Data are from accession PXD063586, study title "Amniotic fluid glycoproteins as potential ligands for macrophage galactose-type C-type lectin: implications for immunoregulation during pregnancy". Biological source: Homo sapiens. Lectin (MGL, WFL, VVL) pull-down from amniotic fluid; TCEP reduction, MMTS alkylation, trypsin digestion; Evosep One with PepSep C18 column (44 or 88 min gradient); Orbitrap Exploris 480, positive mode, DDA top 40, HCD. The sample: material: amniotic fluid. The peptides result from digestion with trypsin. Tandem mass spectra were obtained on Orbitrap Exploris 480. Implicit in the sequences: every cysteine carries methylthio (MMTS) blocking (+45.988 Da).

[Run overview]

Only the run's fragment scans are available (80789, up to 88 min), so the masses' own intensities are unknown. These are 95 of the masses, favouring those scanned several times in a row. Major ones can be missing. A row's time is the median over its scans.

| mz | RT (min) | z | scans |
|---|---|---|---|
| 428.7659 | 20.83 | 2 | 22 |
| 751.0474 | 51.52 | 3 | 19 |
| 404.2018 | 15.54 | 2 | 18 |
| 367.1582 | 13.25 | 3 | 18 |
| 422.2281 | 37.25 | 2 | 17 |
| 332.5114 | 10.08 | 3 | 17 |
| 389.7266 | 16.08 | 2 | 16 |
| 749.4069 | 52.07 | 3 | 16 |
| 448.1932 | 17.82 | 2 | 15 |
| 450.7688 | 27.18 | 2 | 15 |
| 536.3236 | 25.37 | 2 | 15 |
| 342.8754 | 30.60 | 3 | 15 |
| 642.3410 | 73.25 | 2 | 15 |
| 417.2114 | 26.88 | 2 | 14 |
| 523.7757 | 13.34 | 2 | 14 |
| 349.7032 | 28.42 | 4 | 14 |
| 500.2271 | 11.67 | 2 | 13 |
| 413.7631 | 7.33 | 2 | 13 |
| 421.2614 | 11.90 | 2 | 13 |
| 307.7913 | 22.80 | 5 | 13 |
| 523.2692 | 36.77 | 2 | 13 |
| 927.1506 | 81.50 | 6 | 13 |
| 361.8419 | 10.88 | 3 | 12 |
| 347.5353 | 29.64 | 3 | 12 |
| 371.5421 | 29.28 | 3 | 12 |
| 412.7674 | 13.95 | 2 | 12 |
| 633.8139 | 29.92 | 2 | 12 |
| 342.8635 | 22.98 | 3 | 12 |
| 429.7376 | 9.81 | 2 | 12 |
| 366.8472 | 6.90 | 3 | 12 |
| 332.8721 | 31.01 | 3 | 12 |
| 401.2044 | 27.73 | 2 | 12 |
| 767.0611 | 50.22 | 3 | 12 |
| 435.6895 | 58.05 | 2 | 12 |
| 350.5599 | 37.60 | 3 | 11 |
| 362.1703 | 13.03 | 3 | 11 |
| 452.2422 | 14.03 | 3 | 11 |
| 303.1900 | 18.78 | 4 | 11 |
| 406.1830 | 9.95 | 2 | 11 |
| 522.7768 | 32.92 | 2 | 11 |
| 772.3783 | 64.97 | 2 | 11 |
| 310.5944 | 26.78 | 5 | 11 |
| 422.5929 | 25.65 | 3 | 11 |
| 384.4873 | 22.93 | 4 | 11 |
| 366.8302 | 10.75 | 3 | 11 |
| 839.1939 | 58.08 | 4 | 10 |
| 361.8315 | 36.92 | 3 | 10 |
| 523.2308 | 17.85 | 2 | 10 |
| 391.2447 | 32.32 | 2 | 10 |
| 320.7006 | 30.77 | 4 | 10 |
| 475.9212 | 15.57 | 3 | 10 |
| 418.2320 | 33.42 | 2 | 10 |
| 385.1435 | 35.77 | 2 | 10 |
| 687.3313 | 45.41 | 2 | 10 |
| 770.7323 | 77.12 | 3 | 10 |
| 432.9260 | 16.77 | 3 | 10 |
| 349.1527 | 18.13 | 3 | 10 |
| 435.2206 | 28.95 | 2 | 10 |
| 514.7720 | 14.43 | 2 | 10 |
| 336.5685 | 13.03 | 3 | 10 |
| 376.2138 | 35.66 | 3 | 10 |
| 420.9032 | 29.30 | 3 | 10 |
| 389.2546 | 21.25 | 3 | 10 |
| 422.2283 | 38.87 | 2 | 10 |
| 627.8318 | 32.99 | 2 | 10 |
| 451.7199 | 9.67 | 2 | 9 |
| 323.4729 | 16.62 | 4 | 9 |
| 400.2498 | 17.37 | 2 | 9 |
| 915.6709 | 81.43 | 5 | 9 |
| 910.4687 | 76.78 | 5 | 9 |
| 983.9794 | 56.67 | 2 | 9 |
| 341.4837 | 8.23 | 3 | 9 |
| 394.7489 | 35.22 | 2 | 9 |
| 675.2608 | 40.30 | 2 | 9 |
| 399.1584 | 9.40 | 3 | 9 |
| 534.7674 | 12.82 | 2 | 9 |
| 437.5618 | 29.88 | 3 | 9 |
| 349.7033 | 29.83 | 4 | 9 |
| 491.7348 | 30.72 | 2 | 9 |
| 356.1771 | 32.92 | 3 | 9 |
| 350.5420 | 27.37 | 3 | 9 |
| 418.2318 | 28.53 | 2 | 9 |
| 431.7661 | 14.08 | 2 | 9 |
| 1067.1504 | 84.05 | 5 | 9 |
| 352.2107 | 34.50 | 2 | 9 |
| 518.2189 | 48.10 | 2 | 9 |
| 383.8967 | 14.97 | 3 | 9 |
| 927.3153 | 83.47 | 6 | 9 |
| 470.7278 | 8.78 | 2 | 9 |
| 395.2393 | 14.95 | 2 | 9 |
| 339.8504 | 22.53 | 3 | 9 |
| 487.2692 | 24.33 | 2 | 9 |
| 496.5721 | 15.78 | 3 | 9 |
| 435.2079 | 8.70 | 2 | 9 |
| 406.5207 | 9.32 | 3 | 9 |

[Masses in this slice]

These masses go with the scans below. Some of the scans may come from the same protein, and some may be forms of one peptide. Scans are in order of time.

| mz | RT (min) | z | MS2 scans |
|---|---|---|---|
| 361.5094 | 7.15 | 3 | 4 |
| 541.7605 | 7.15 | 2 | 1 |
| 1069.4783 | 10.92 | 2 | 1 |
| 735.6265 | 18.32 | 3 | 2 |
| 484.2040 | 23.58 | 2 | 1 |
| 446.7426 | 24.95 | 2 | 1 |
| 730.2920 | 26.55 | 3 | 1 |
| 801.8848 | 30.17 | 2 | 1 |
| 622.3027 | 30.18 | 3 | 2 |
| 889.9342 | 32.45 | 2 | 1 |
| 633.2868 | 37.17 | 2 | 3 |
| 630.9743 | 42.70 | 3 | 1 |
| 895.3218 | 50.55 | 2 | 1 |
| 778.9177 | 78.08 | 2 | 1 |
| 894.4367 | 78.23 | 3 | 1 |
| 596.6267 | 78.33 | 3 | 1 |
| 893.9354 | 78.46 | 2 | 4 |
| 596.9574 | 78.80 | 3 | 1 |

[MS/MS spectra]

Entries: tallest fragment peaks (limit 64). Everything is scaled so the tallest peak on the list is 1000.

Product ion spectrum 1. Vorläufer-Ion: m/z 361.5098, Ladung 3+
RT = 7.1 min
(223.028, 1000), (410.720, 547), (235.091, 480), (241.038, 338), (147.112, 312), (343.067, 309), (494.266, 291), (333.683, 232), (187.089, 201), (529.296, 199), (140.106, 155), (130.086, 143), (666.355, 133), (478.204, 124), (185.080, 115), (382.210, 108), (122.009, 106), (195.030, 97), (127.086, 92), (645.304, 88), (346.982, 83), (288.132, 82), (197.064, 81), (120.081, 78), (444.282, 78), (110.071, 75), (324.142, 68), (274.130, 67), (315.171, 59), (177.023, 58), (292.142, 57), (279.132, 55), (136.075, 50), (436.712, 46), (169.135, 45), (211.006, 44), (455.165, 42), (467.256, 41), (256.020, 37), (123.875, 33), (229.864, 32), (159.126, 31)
Peptide matches:
- CLGPHGEPVK - 99%
From: Mucin-5AC (MUC5AC, P98088)
Assignments: y1 147.112; y5 529.296; y6 666.355; y6^2 333.683; y7^2 382.210; y8^2 410.720; y9^2 467.256; y1-NH3 130.086; a1 122.009; a2 235.091; internal GPH 292.142; imm. H 110.071

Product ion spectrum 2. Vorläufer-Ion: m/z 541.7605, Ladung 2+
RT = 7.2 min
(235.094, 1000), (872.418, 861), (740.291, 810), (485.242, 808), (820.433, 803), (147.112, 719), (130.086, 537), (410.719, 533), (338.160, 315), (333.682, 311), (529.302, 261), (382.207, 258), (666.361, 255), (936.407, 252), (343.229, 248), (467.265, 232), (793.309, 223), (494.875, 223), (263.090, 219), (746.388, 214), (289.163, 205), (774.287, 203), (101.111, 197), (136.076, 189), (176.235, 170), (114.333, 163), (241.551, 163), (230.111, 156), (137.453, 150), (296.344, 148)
The same neutral mass as scan 1, in a different charge state and at about the same time. Recurring here: scan 1's y1, y5, y6, y6^2, y7^2, y8^2 and y9^2.
Peptide matches:
- CLGPHGEPVK - 99%
From: Mucin-5AC (MUC5AC, P98088)
Assignments: y1 147.112; y3 343.229; y5 529.302; y6 666.361; y6^2 333.682; y7^2 382.207; y8 820.433; y8^2 410.719; y9^2 467.265; b2 263.090; b7 740.291; b9 936.407; y1-NH3 130.086; y7-NH3 746.388; a2 235.094

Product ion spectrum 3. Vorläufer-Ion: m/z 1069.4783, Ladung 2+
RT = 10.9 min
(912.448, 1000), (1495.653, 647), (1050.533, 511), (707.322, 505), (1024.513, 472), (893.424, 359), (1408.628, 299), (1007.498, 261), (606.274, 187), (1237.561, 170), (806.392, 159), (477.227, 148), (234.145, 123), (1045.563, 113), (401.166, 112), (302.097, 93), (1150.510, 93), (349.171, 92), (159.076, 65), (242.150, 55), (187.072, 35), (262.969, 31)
Peptide matches:
- VDN[Deamidated]ALQSGNSQESVTEQDSK with an M+1 precursor - 90%
From: Immunoglobulin kappa light chain (P0DOX7) (or a close relative)
Assignments: y2 234.145; y3 349.171; y4 477.227; y5 606.274; y6 707.322; y7 806.392; y8 893.424; y10 1150.510; y11 1237.561; y13 1408.628; y14 1495.653; b4 401.166; internal N[Deamidated]A-CO 159.076; internal N[Deamidated]A 187.072; internal LQ 242.150; internal DN[Deamidated]A 302.097

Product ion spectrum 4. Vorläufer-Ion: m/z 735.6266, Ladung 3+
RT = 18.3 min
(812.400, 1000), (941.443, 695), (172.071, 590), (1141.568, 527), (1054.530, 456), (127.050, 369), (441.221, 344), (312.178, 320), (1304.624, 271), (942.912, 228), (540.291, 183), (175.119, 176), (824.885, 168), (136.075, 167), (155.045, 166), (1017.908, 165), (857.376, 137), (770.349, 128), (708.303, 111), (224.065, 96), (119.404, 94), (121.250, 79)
Peptide matches:
- GNCGDSSSM[Oxidation]YSLEGNTVEHR - 99%
From: Mucin-5AC (MUC5AC, P98088)
Assignments: y1 175.119; y2 312.178; y3 441.221; y4 540.291; y7 812.400; y8 941.443; y9 1054.530; y10 1141.568; y11 1304.624; y17^2 942.912; b2 172.071; b2-NH3 155.045; imm. Y 136.075

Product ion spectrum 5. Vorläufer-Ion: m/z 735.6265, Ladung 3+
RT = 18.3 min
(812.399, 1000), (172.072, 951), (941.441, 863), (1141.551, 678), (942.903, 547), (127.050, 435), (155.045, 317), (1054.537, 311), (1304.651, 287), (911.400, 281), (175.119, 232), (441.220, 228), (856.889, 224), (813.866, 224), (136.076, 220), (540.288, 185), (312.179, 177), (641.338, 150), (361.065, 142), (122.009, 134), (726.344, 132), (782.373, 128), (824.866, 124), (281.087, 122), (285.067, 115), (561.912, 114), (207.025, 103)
Same precursor as scan 4 and at about the same time. Shared peaks include that scan's y2, y3, y4, y7, y8, y9, y10 and y17^2.
Peptide matches:
- GNCGDSSSM[Oxidation]YSLEGNTVEHR - 99%
From: Mucin-5AC (MUC5AC, P98088)
Assignments: y1 175.119; y2 312.179; y3 441.220; y4 540.288; y5 641.338; y7 812.399; y8 941.441; y9 1054.537; y10 1141.551; y12^2 726.344; y15^2 856.889; y17^2 942.903; b2 172.072; b2-NH3 155.045; b4-NH3 361.065; internal CG 207.025; imm. Y 136.076

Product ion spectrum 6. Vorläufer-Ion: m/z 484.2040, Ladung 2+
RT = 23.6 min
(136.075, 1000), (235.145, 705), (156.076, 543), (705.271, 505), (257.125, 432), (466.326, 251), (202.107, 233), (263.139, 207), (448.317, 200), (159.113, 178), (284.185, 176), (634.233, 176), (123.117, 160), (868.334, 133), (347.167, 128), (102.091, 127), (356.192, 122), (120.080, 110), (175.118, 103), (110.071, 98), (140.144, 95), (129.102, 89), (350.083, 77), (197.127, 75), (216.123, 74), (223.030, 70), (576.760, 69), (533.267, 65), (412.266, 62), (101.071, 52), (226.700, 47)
Peptide matches:
- VYACEVTH - 99%
From: Immunoglobulin kappa light chain (P0DOX7) (or a close relative)
Assignments: y1 156.076; y2 257.125; y3 356.192; y5 634.233; y6 705.271; y7 868.334; b2 263.139; a2 235.145; internal ACE 350.083; imm. H 110.071; imm. Y 136.075

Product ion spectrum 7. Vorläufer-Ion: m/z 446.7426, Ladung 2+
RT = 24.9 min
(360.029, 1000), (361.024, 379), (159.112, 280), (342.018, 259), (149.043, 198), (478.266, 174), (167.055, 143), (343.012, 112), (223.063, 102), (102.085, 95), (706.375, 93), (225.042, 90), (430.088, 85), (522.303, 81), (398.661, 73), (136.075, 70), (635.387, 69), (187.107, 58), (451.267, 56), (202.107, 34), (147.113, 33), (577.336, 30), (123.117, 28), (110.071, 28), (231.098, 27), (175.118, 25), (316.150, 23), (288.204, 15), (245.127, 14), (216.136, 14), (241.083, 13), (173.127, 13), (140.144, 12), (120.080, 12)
Peptide matches:
- SVEVPFSK - 65%
From: Mucin-5AC (MUC5AC, P98088), if the peptide is right
Assignments: y1 147.113; y4 478.266; y5 577.336; y6 706.375; b2 187.107; b3 316.150; y2-H2O 216.136; a2 159.112; imm. F 120.080

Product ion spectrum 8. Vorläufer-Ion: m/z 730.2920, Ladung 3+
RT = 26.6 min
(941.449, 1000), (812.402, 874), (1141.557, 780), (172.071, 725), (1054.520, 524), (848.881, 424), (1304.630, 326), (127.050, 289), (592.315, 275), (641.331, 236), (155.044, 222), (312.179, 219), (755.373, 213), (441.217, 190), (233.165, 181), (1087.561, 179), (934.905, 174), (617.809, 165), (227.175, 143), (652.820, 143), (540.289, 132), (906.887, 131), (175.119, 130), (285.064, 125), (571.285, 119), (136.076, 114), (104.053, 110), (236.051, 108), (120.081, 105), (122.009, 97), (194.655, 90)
Relative to scan 5, this peptide measures about 16.00 Da lighter. The peaks in common include that scan's y2, y3, y4, y5, y7, y8, y9 and y10. Moved by the same mass, divided by the ion's charge: scan 5's y15^2 to 848.881, y17^2 to 934.905.
Peptide matches:
- GNCGDSSSMYSLEGNTVEHR - 99%
From: Mucin-5AC (MUC5AC, P98088)
Assignments: y1 175.119; y2 312.179; y3 441.217; y4 540.289; y5 641.331; y6 755.373; y7 812.402; y8 941.449; y9 1054.520; y10 1141.557; y10^2 571.285; y11 1304.630; y11^2 652.820; y15^2 848.881; y17^2 934.905; b2 172.071; b2-NH3 155.044; imm. M 104.053; imm. Y 136.076

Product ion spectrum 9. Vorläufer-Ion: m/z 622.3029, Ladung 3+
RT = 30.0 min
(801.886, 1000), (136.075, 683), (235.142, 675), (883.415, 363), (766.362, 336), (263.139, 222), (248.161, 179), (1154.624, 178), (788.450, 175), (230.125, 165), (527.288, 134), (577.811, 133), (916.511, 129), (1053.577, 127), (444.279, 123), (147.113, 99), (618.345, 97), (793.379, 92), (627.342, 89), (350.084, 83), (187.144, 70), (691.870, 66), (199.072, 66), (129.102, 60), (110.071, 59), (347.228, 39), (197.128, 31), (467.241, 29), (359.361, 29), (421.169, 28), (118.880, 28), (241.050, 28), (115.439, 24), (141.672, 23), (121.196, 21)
Against scan 6, the neutral mass is about 897.49 Da heavier. Recurring here: scan 6's b2. Moved by the same mass: that scan's y1 to 1053.577 (y10 here), y2 to 1154.624 (y11 here).
Peptide matches:
- VYACEVTHQGLSSPVTK - 99%
From: Immunoglobulin kappa light chain (P0DOX7) (or a close relative)
Assignments: y1 147.113; y2 248.161; y3 347.228; y4 444.279; y6 618.345; y8 788.450; y9 916.511; y10 1053.577; y10^2 527.288; y11 1154.624; y11^2 577.811; y12^2 627.342; y13^2 691.870; y14^2 766.362; y15^2 801.886; y16^2 883.415; b2 263.139; y1-H2O 129.102; y15-NH3^2 793.379; a2 235.142; internal PV 197.128; internal ACE 350.084; imm. H 110.071; imm. Y 136.075

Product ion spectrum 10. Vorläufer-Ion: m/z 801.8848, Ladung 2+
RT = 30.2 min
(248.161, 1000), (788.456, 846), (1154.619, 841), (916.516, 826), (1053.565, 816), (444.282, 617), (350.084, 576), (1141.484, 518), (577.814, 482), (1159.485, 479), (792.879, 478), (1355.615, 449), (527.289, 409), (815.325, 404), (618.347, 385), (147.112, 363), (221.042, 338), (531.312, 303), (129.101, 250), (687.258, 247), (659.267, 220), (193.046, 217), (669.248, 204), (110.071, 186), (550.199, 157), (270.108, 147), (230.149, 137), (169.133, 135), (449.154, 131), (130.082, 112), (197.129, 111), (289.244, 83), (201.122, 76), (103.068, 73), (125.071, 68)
Relative to scan 9, this peptide measures about 262.13 Da lighter. The peaks in common include that scan's y4, y6, y8, y9, y10, y10^2, y11 and y11^2.
Peptide matches:
- ACEVTHQGLSSPVTK - 99%
From: Immunoglobulin kappa light chain (P0DOX7) (or a close relative)
Assignments: y1 147.112; y2 248.161; y4 444.282; y5 531.312; y6 618.347; y8 788.456; y9 916.516; y10 1053.565; y10^2 527.289; y11 1154.619; y11^2 577.814; b2 221.042; b3 350.084; b4 449.154; b5 550.199; b6 687.258; b7 815.325; b11 1159.485; b13 1355.615; y1-H2O 129.101; y2-H2O 230.149; b6-H2O 669.248; b11-H2O 1141.484; a2 193.046; a6 659.267; p-H2O^2 792.879; internal PV-CO 169.133; internal PV 197.129; internal VT 201.122; imm. H 110.071

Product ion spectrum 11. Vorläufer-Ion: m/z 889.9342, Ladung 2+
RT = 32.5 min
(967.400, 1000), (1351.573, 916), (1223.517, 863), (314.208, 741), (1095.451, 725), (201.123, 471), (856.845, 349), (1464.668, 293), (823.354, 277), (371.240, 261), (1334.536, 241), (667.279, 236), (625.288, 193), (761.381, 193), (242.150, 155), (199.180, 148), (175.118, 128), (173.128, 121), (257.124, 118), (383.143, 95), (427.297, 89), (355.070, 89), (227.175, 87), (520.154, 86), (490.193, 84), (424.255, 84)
Peptide matches:
- SLIIQQQGCSSSEPVR with an M+1 precursor - 99%
From: Mucin-5AC (MUC5AC, P98088)
Assignments: y1 175.118; y3 371.240; y7 761.381; y9 967.400; y10 1095.451; y11 1223.517; y12 1351.573; y13 1464.668; b2 201.123; b3 314.208; b4 427.297; y12-NH3 1334.536; y12-H2O^2 667.279; a2 173.128; internal LI-CO 199.180; internal LI 227.175; internal IQ 242.150; internal QQ 257.124

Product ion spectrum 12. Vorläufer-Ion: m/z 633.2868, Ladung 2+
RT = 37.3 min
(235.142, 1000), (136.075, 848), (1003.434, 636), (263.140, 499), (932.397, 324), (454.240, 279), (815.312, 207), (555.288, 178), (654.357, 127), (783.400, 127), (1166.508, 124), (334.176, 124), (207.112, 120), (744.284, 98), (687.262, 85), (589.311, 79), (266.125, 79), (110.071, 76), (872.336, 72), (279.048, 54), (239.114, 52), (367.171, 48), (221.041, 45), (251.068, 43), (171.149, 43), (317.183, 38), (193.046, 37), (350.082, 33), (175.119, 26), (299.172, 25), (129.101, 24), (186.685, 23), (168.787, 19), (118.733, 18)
Against scan 6, the neutral mass is about 298.17 Da heavier. Shared peaks include that scan's b2. Moved by the same mass: that scan's y1 to 454.240 (y4 here), y2 to 555.288 (y5 here), y3 to 654.357 (y6 here), y5 to 932.397 (y8 here), y6 to 1003.434 (y9 here).
Peptide matches:
- VYACEVTHQGL - 99%
From: Immunoglobulin kappa light chain (P0DOX7) (or a close relative)
Assignments: y3 317.183; y4 454.240; y5 555.288; y6 654.357; y7 783.400; y8 932.397; y9 1003.434; y10 1166.508; b2 263.140; b3 334.176; y3-H2O 299.172; a2 235.142; internal AC-CO 193.046; internal AC 221.041; internal TH 239.114; internal HQ 266.125; internal CE 279.048; internal ACE 350.082; internal THQ 367.171; imm. H 110.071; imm. Y 136.075

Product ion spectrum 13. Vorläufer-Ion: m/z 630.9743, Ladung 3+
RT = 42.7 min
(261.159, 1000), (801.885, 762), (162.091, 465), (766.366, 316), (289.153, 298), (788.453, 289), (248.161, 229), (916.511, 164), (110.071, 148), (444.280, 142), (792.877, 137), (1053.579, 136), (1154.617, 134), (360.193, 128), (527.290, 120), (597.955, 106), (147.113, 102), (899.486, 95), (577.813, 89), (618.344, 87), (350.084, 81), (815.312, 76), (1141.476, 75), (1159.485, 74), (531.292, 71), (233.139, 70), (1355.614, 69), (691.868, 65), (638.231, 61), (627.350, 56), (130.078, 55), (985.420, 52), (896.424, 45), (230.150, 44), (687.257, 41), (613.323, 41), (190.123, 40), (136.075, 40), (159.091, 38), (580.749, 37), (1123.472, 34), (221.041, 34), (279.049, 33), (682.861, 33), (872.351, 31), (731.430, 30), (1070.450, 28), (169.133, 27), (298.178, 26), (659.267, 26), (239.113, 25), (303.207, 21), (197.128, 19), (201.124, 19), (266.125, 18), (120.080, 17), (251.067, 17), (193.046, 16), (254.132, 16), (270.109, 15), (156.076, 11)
Relative to scan 9, the neutral mass is about 26.01 Da heavier. The peaks in common include scan 9's y10, y10^2, y11, y11^2, y12^2, y13^2, y14^2 and y15^2. Moved by the same mass: that scan's b2 to 289.153.
Peptide matches:
- [Delta:H(2)C(2)]-VYACEVTHQGLSSPVTK - 60%
From: Immunoglobulin kappa light chain (P0DOX7) (or a close relative), if the peptide is right
Assignments: y1 147.113; y2 248.161; y4 444.280; y6 618.344; y7 731.430; y8 788.453; y9 916.511; y10 1053.579; y10^2 527.290; y11 1154.617; y11^2 577.813; y12^2 627.350; y13^2 691.868; y14^2 766.366; y15^2 801.885; b2 289.153; b3 360.193; b5 638.231; b10^2 580.749; y2-H2O 230.150; y9-NH3 899.486; y13-H2O^2 682.861; y15-H2O^2 792.877; a2 261.159; internal PV-CO 169.133; internal AC-CO 193.046; internal PV 197.128; internal VT 201.124; internal AC 221.041; internal TH 239.113; internal HQ 266.125; internal CE 279.049; internal PVT 298.178; internal ACE 350.084; imm. H 110.071; imm. Y 136.075

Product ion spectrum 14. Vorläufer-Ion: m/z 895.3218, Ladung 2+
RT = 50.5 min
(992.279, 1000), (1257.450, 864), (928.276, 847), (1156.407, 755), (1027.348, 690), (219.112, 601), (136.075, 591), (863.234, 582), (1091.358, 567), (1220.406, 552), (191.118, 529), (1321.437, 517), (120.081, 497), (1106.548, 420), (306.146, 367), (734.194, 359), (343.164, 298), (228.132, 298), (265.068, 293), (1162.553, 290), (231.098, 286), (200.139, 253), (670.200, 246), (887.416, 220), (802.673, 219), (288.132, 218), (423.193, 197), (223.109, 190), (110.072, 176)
Peptide matches:
- AFSYTEVEECGCM[Oxidation]GR - 99%
From: Mucin-5AC (MUC5AC, P98088)
Assignments: y6 734.194; y7 863.234; y8 992.279; y9 1091.358; y10 1220.406; y11 1321.437; b2 219.112; b3 306.146; y8-CH4SO 928.276; y9-CH4SO 1027.348; b3-H2O 288.132; a2 191.118; internal TE 231.098; imm. F 120.081; imm. Y 136.075

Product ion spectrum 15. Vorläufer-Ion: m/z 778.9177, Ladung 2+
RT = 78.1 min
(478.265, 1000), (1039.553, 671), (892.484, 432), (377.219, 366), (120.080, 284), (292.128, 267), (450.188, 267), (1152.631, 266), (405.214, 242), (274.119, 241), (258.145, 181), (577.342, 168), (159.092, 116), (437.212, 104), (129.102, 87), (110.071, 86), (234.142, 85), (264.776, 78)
Peptide matches:
- FSGLIFSVEVPFSK - 99%
From: Mucin-5AC (MUC5AC, P98088)
Assignments: y2 234.142; y4 478.265; y5 577.342; y8 892.484; y9 1039.553; y10 1152.631; b3 292.128; b4 405.214; y1-H2O 129.102; b3-H2O 274.119; a4 377.219; internal SGL 258.145; imm. F 120.080

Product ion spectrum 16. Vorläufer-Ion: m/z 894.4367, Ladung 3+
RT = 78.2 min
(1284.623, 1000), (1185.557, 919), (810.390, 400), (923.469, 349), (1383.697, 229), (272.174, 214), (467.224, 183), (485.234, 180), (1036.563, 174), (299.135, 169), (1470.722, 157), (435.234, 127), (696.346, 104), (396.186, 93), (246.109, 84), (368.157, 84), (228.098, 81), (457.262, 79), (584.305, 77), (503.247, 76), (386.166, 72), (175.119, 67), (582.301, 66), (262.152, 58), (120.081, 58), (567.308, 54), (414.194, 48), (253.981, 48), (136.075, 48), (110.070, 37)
Peptide matches:
- PPSDEQLKSGTASVVCLLNNFYPR - 99%
From: Immunoglobulin kappa light chain (P0DOX7) (or a close relative)
Assignments: y1 175.119; y2 272.174; y3 435.234; y4 582.301; y5 696.346; y6 810.390; y7 923.469; y8 1036.563; y9 1185.557; y10 1284.623; y11 1383.697; y12 1470.722; internal SGT-H2O 228.098; internal SGT 246.109; imm. F 120.081; imm. Y 136.075

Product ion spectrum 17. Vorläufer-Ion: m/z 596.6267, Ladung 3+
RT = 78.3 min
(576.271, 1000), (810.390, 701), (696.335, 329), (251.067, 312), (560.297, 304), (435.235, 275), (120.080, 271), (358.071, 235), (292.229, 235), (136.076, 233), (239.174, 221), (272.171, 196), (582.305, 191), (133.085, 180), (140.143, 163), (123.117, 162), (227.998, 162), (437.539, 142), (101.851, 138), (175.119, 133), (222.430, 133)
Peptide matches:
- SGTASVVCLLNNFYPR with an M+1 precursor - 90%
From: Immunoglobulin kappa light chain (P0DOX7) (or a close relative)
Assignments: y1 175.119; y2 272.171; y3 435.235; y4 582.305; y6 810.390; imm. F 120.080; imm. Y 136.076

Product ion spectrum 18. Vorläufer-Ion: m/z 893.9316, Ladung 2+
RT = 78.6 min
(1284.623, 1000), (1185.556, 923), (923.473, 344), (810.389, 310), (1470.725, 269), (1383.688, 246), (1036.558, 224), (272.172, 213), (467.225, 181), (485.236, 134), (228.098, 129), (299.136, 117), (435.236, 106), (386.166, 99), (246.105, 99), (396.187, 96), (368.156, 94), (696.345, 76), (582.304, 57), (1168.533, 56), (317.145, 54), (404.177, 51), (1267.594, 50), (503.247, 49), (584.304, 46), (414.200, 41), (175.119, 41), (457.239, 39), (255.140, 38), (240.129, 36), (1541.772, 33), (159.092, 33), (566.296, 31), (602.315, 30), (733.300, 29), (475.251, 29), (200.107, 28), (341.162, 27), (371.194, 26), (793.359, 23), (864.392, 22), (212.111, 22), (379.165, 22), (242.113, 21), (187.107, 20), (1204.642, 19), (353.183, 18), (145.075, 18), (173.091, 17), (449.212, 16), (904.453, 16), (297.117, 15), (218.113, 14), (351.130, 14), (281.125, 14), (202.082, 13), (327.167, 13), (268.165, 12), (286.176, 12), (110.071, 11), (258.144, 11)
Compared with scan 16, this peptide measures about 894.44 Da lighter. Recurring here: that scan's y5, y6, y7, y8, y9, y10, y11 and y12.
Peptide matches:
- SGTASVVCLLNNFYPR - 99%
From: Immunoglobulin kappa light chain (P0DOX7) (or a close relative)
Assignments: y1 175.119; y2 272.172; y3 435.236; y4 582.304; y5 696.345; y6 810.389; y7 923.473; y8 1036.558; y9 1185.556; y10 1284.623; y11 1383.688; y12 1470.725; y13 1541.772; b4 317.145; b5 404.177; b6 503.247; b7 602.315; b9 864.392; y6-NH3 793.359; y9-NH3 1168.533; y10-NH3 1267.594; b3-H2O 228.098; b4-H2O 299.136; b5-H2O 386.166; b6-H2O 485.236; b7-H2O 584.304; b8-H2O 733.300; a3 218.113; a6 475.251; internal TA 173.091; internal SV 187.107; internal ASV 258.144; internal SVV-H2O 268.165; internal SVV 286.176

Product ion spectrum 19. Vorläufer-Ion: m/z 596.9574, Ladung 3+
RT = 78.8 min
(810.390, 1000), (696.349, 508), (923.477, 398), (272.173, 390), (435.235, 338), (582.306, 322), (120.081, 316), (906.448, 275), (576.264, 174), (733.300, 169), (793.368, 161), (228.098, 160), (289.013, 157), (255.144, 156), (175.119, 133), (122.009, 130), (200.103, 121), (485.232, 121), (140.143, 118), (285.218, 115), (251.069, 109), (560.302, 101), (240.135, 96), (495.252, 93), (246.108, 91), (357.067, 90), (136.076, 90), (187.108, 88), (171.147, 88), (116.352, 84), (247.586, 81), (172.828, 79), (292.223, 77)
Peptide matches:
- SGTASVVCLLNNFYPR with an M+2 precursor - 90%
From: Immunoglobulin kappa light chain (P0DOX7) (or a close relative)
Assignments: y1 175.119; y2 272.173; y3 435.235; y4 582.306; y5 696.349; y6 810.390; y7 923.477; b3 246.108; y2-NH3 255.144; y6-NH3 793.368; y7-NH3 906.448; b3-H2O 228.098; b6-H2O 485.232; b8-H2O 733.300; internal SV 187.108; imm. F 120.081; imm. Y 136.076

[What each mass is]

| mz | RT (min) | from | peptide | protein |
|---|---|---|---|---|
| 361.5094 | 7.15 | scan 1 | CLGPHGEPVK | MUC5AC |
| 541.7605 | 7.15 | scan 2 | CLGPHGEPVK | MUC5AC |
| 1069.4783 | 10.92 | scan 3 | VDN[Deamidated]ALQSGNSQESVTEQDSK with an M+1 precursor | Immunoglobulin kappa light chain (P0DOX7) (or a close relative) |
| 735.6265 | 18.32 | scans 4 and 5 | GNCGDSSSM[Oxidation]YSLEGNTVEHR | MUC5AC |
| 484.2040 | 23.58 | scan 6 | VYACEVTH | Immunoglobulin kappa light chain (P0DOX7) (or a close relative) |
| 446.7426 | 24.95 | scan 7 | SVEVPFSK (uncertain) | MUC5AC, if the peptide is right |
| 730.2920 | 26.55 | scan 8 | GNCGDSSSMYSLEGNTVEHR | MUC5AC |
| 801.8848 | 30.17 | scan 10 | ACEVTHQGLSSPVTK | Immunoglobulin kappa light chain (P0DOX7) (or a close relative) |
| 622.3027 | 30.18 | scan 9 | VYACEVTHQGLSSPVTK | Immunoglobulin kappa light chain (P0DOX7) (or a close relative) |
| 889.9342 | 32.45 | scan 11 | SLIIQQQGCSSSEPVR with an M+1 precursor | MUC5AC |
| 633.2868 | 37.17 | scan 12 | VYACEVTHQGL | Immunoglobulin kappa light chain (P0DOX7) (or a close relative) |
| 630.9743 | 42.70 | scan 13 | [Delta:H(2)C(2)]-VYACEVTHQGLSSPVTK (uncertain) | Immunoglobulin kappa light chain (P0DOX7) (or a close relative), if the peptide is right |
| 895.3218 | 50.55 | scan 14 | AFSYTEVEECGCM[Oxidation]GR | MUC5AC |
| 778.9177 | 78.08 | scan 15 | FSGLIFSVEVPFSK | MUC5AC |
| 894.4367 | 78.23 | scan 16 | PPSDEQLKSGTASVVCLLNNFYPR | Immunoglobulin kappa light chain (P0DOX7) (or a close relative) |
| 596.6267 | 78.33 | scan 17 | SGTASVVCLLNNFYPR with an M+1 precursor | Immunoglobulin kappa light chain (P0DOX7) (or a close relative) |
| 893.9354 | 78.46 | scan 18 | SGTASVVCLLNNFYPR | Immunoglobulin kappa light chain (P0DOX7) (or a close relative) |
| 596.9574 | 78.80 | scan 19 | SGTASVVCLLNNFYPR with an M+2 precursor | Immunoglobulin kappa light chain (P0DOX7) (or a close relative) |

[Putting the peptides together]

- Scans 1, 2, 4, 5, 8, 11, 14 and 15: 5 peptides of Mucin-5AC (MUC5AC, P98088). These scans cover residues 5041-5054, 5278-5287, 5538-5553, 5559-5578 and 5603-5617 of its 5654 residues. Scan 7 may belong here too.
- Scans 3, 6, 9, 10, 12, 16, 17, 18 and 19: 7 peptides of Immunoglobulin kappa light chain (P0DOX7). These scans cover residues 119-142, 150-169 and 191-207 of its 214 residues. Each could also come from a close relative. Scan 13 may belong here too.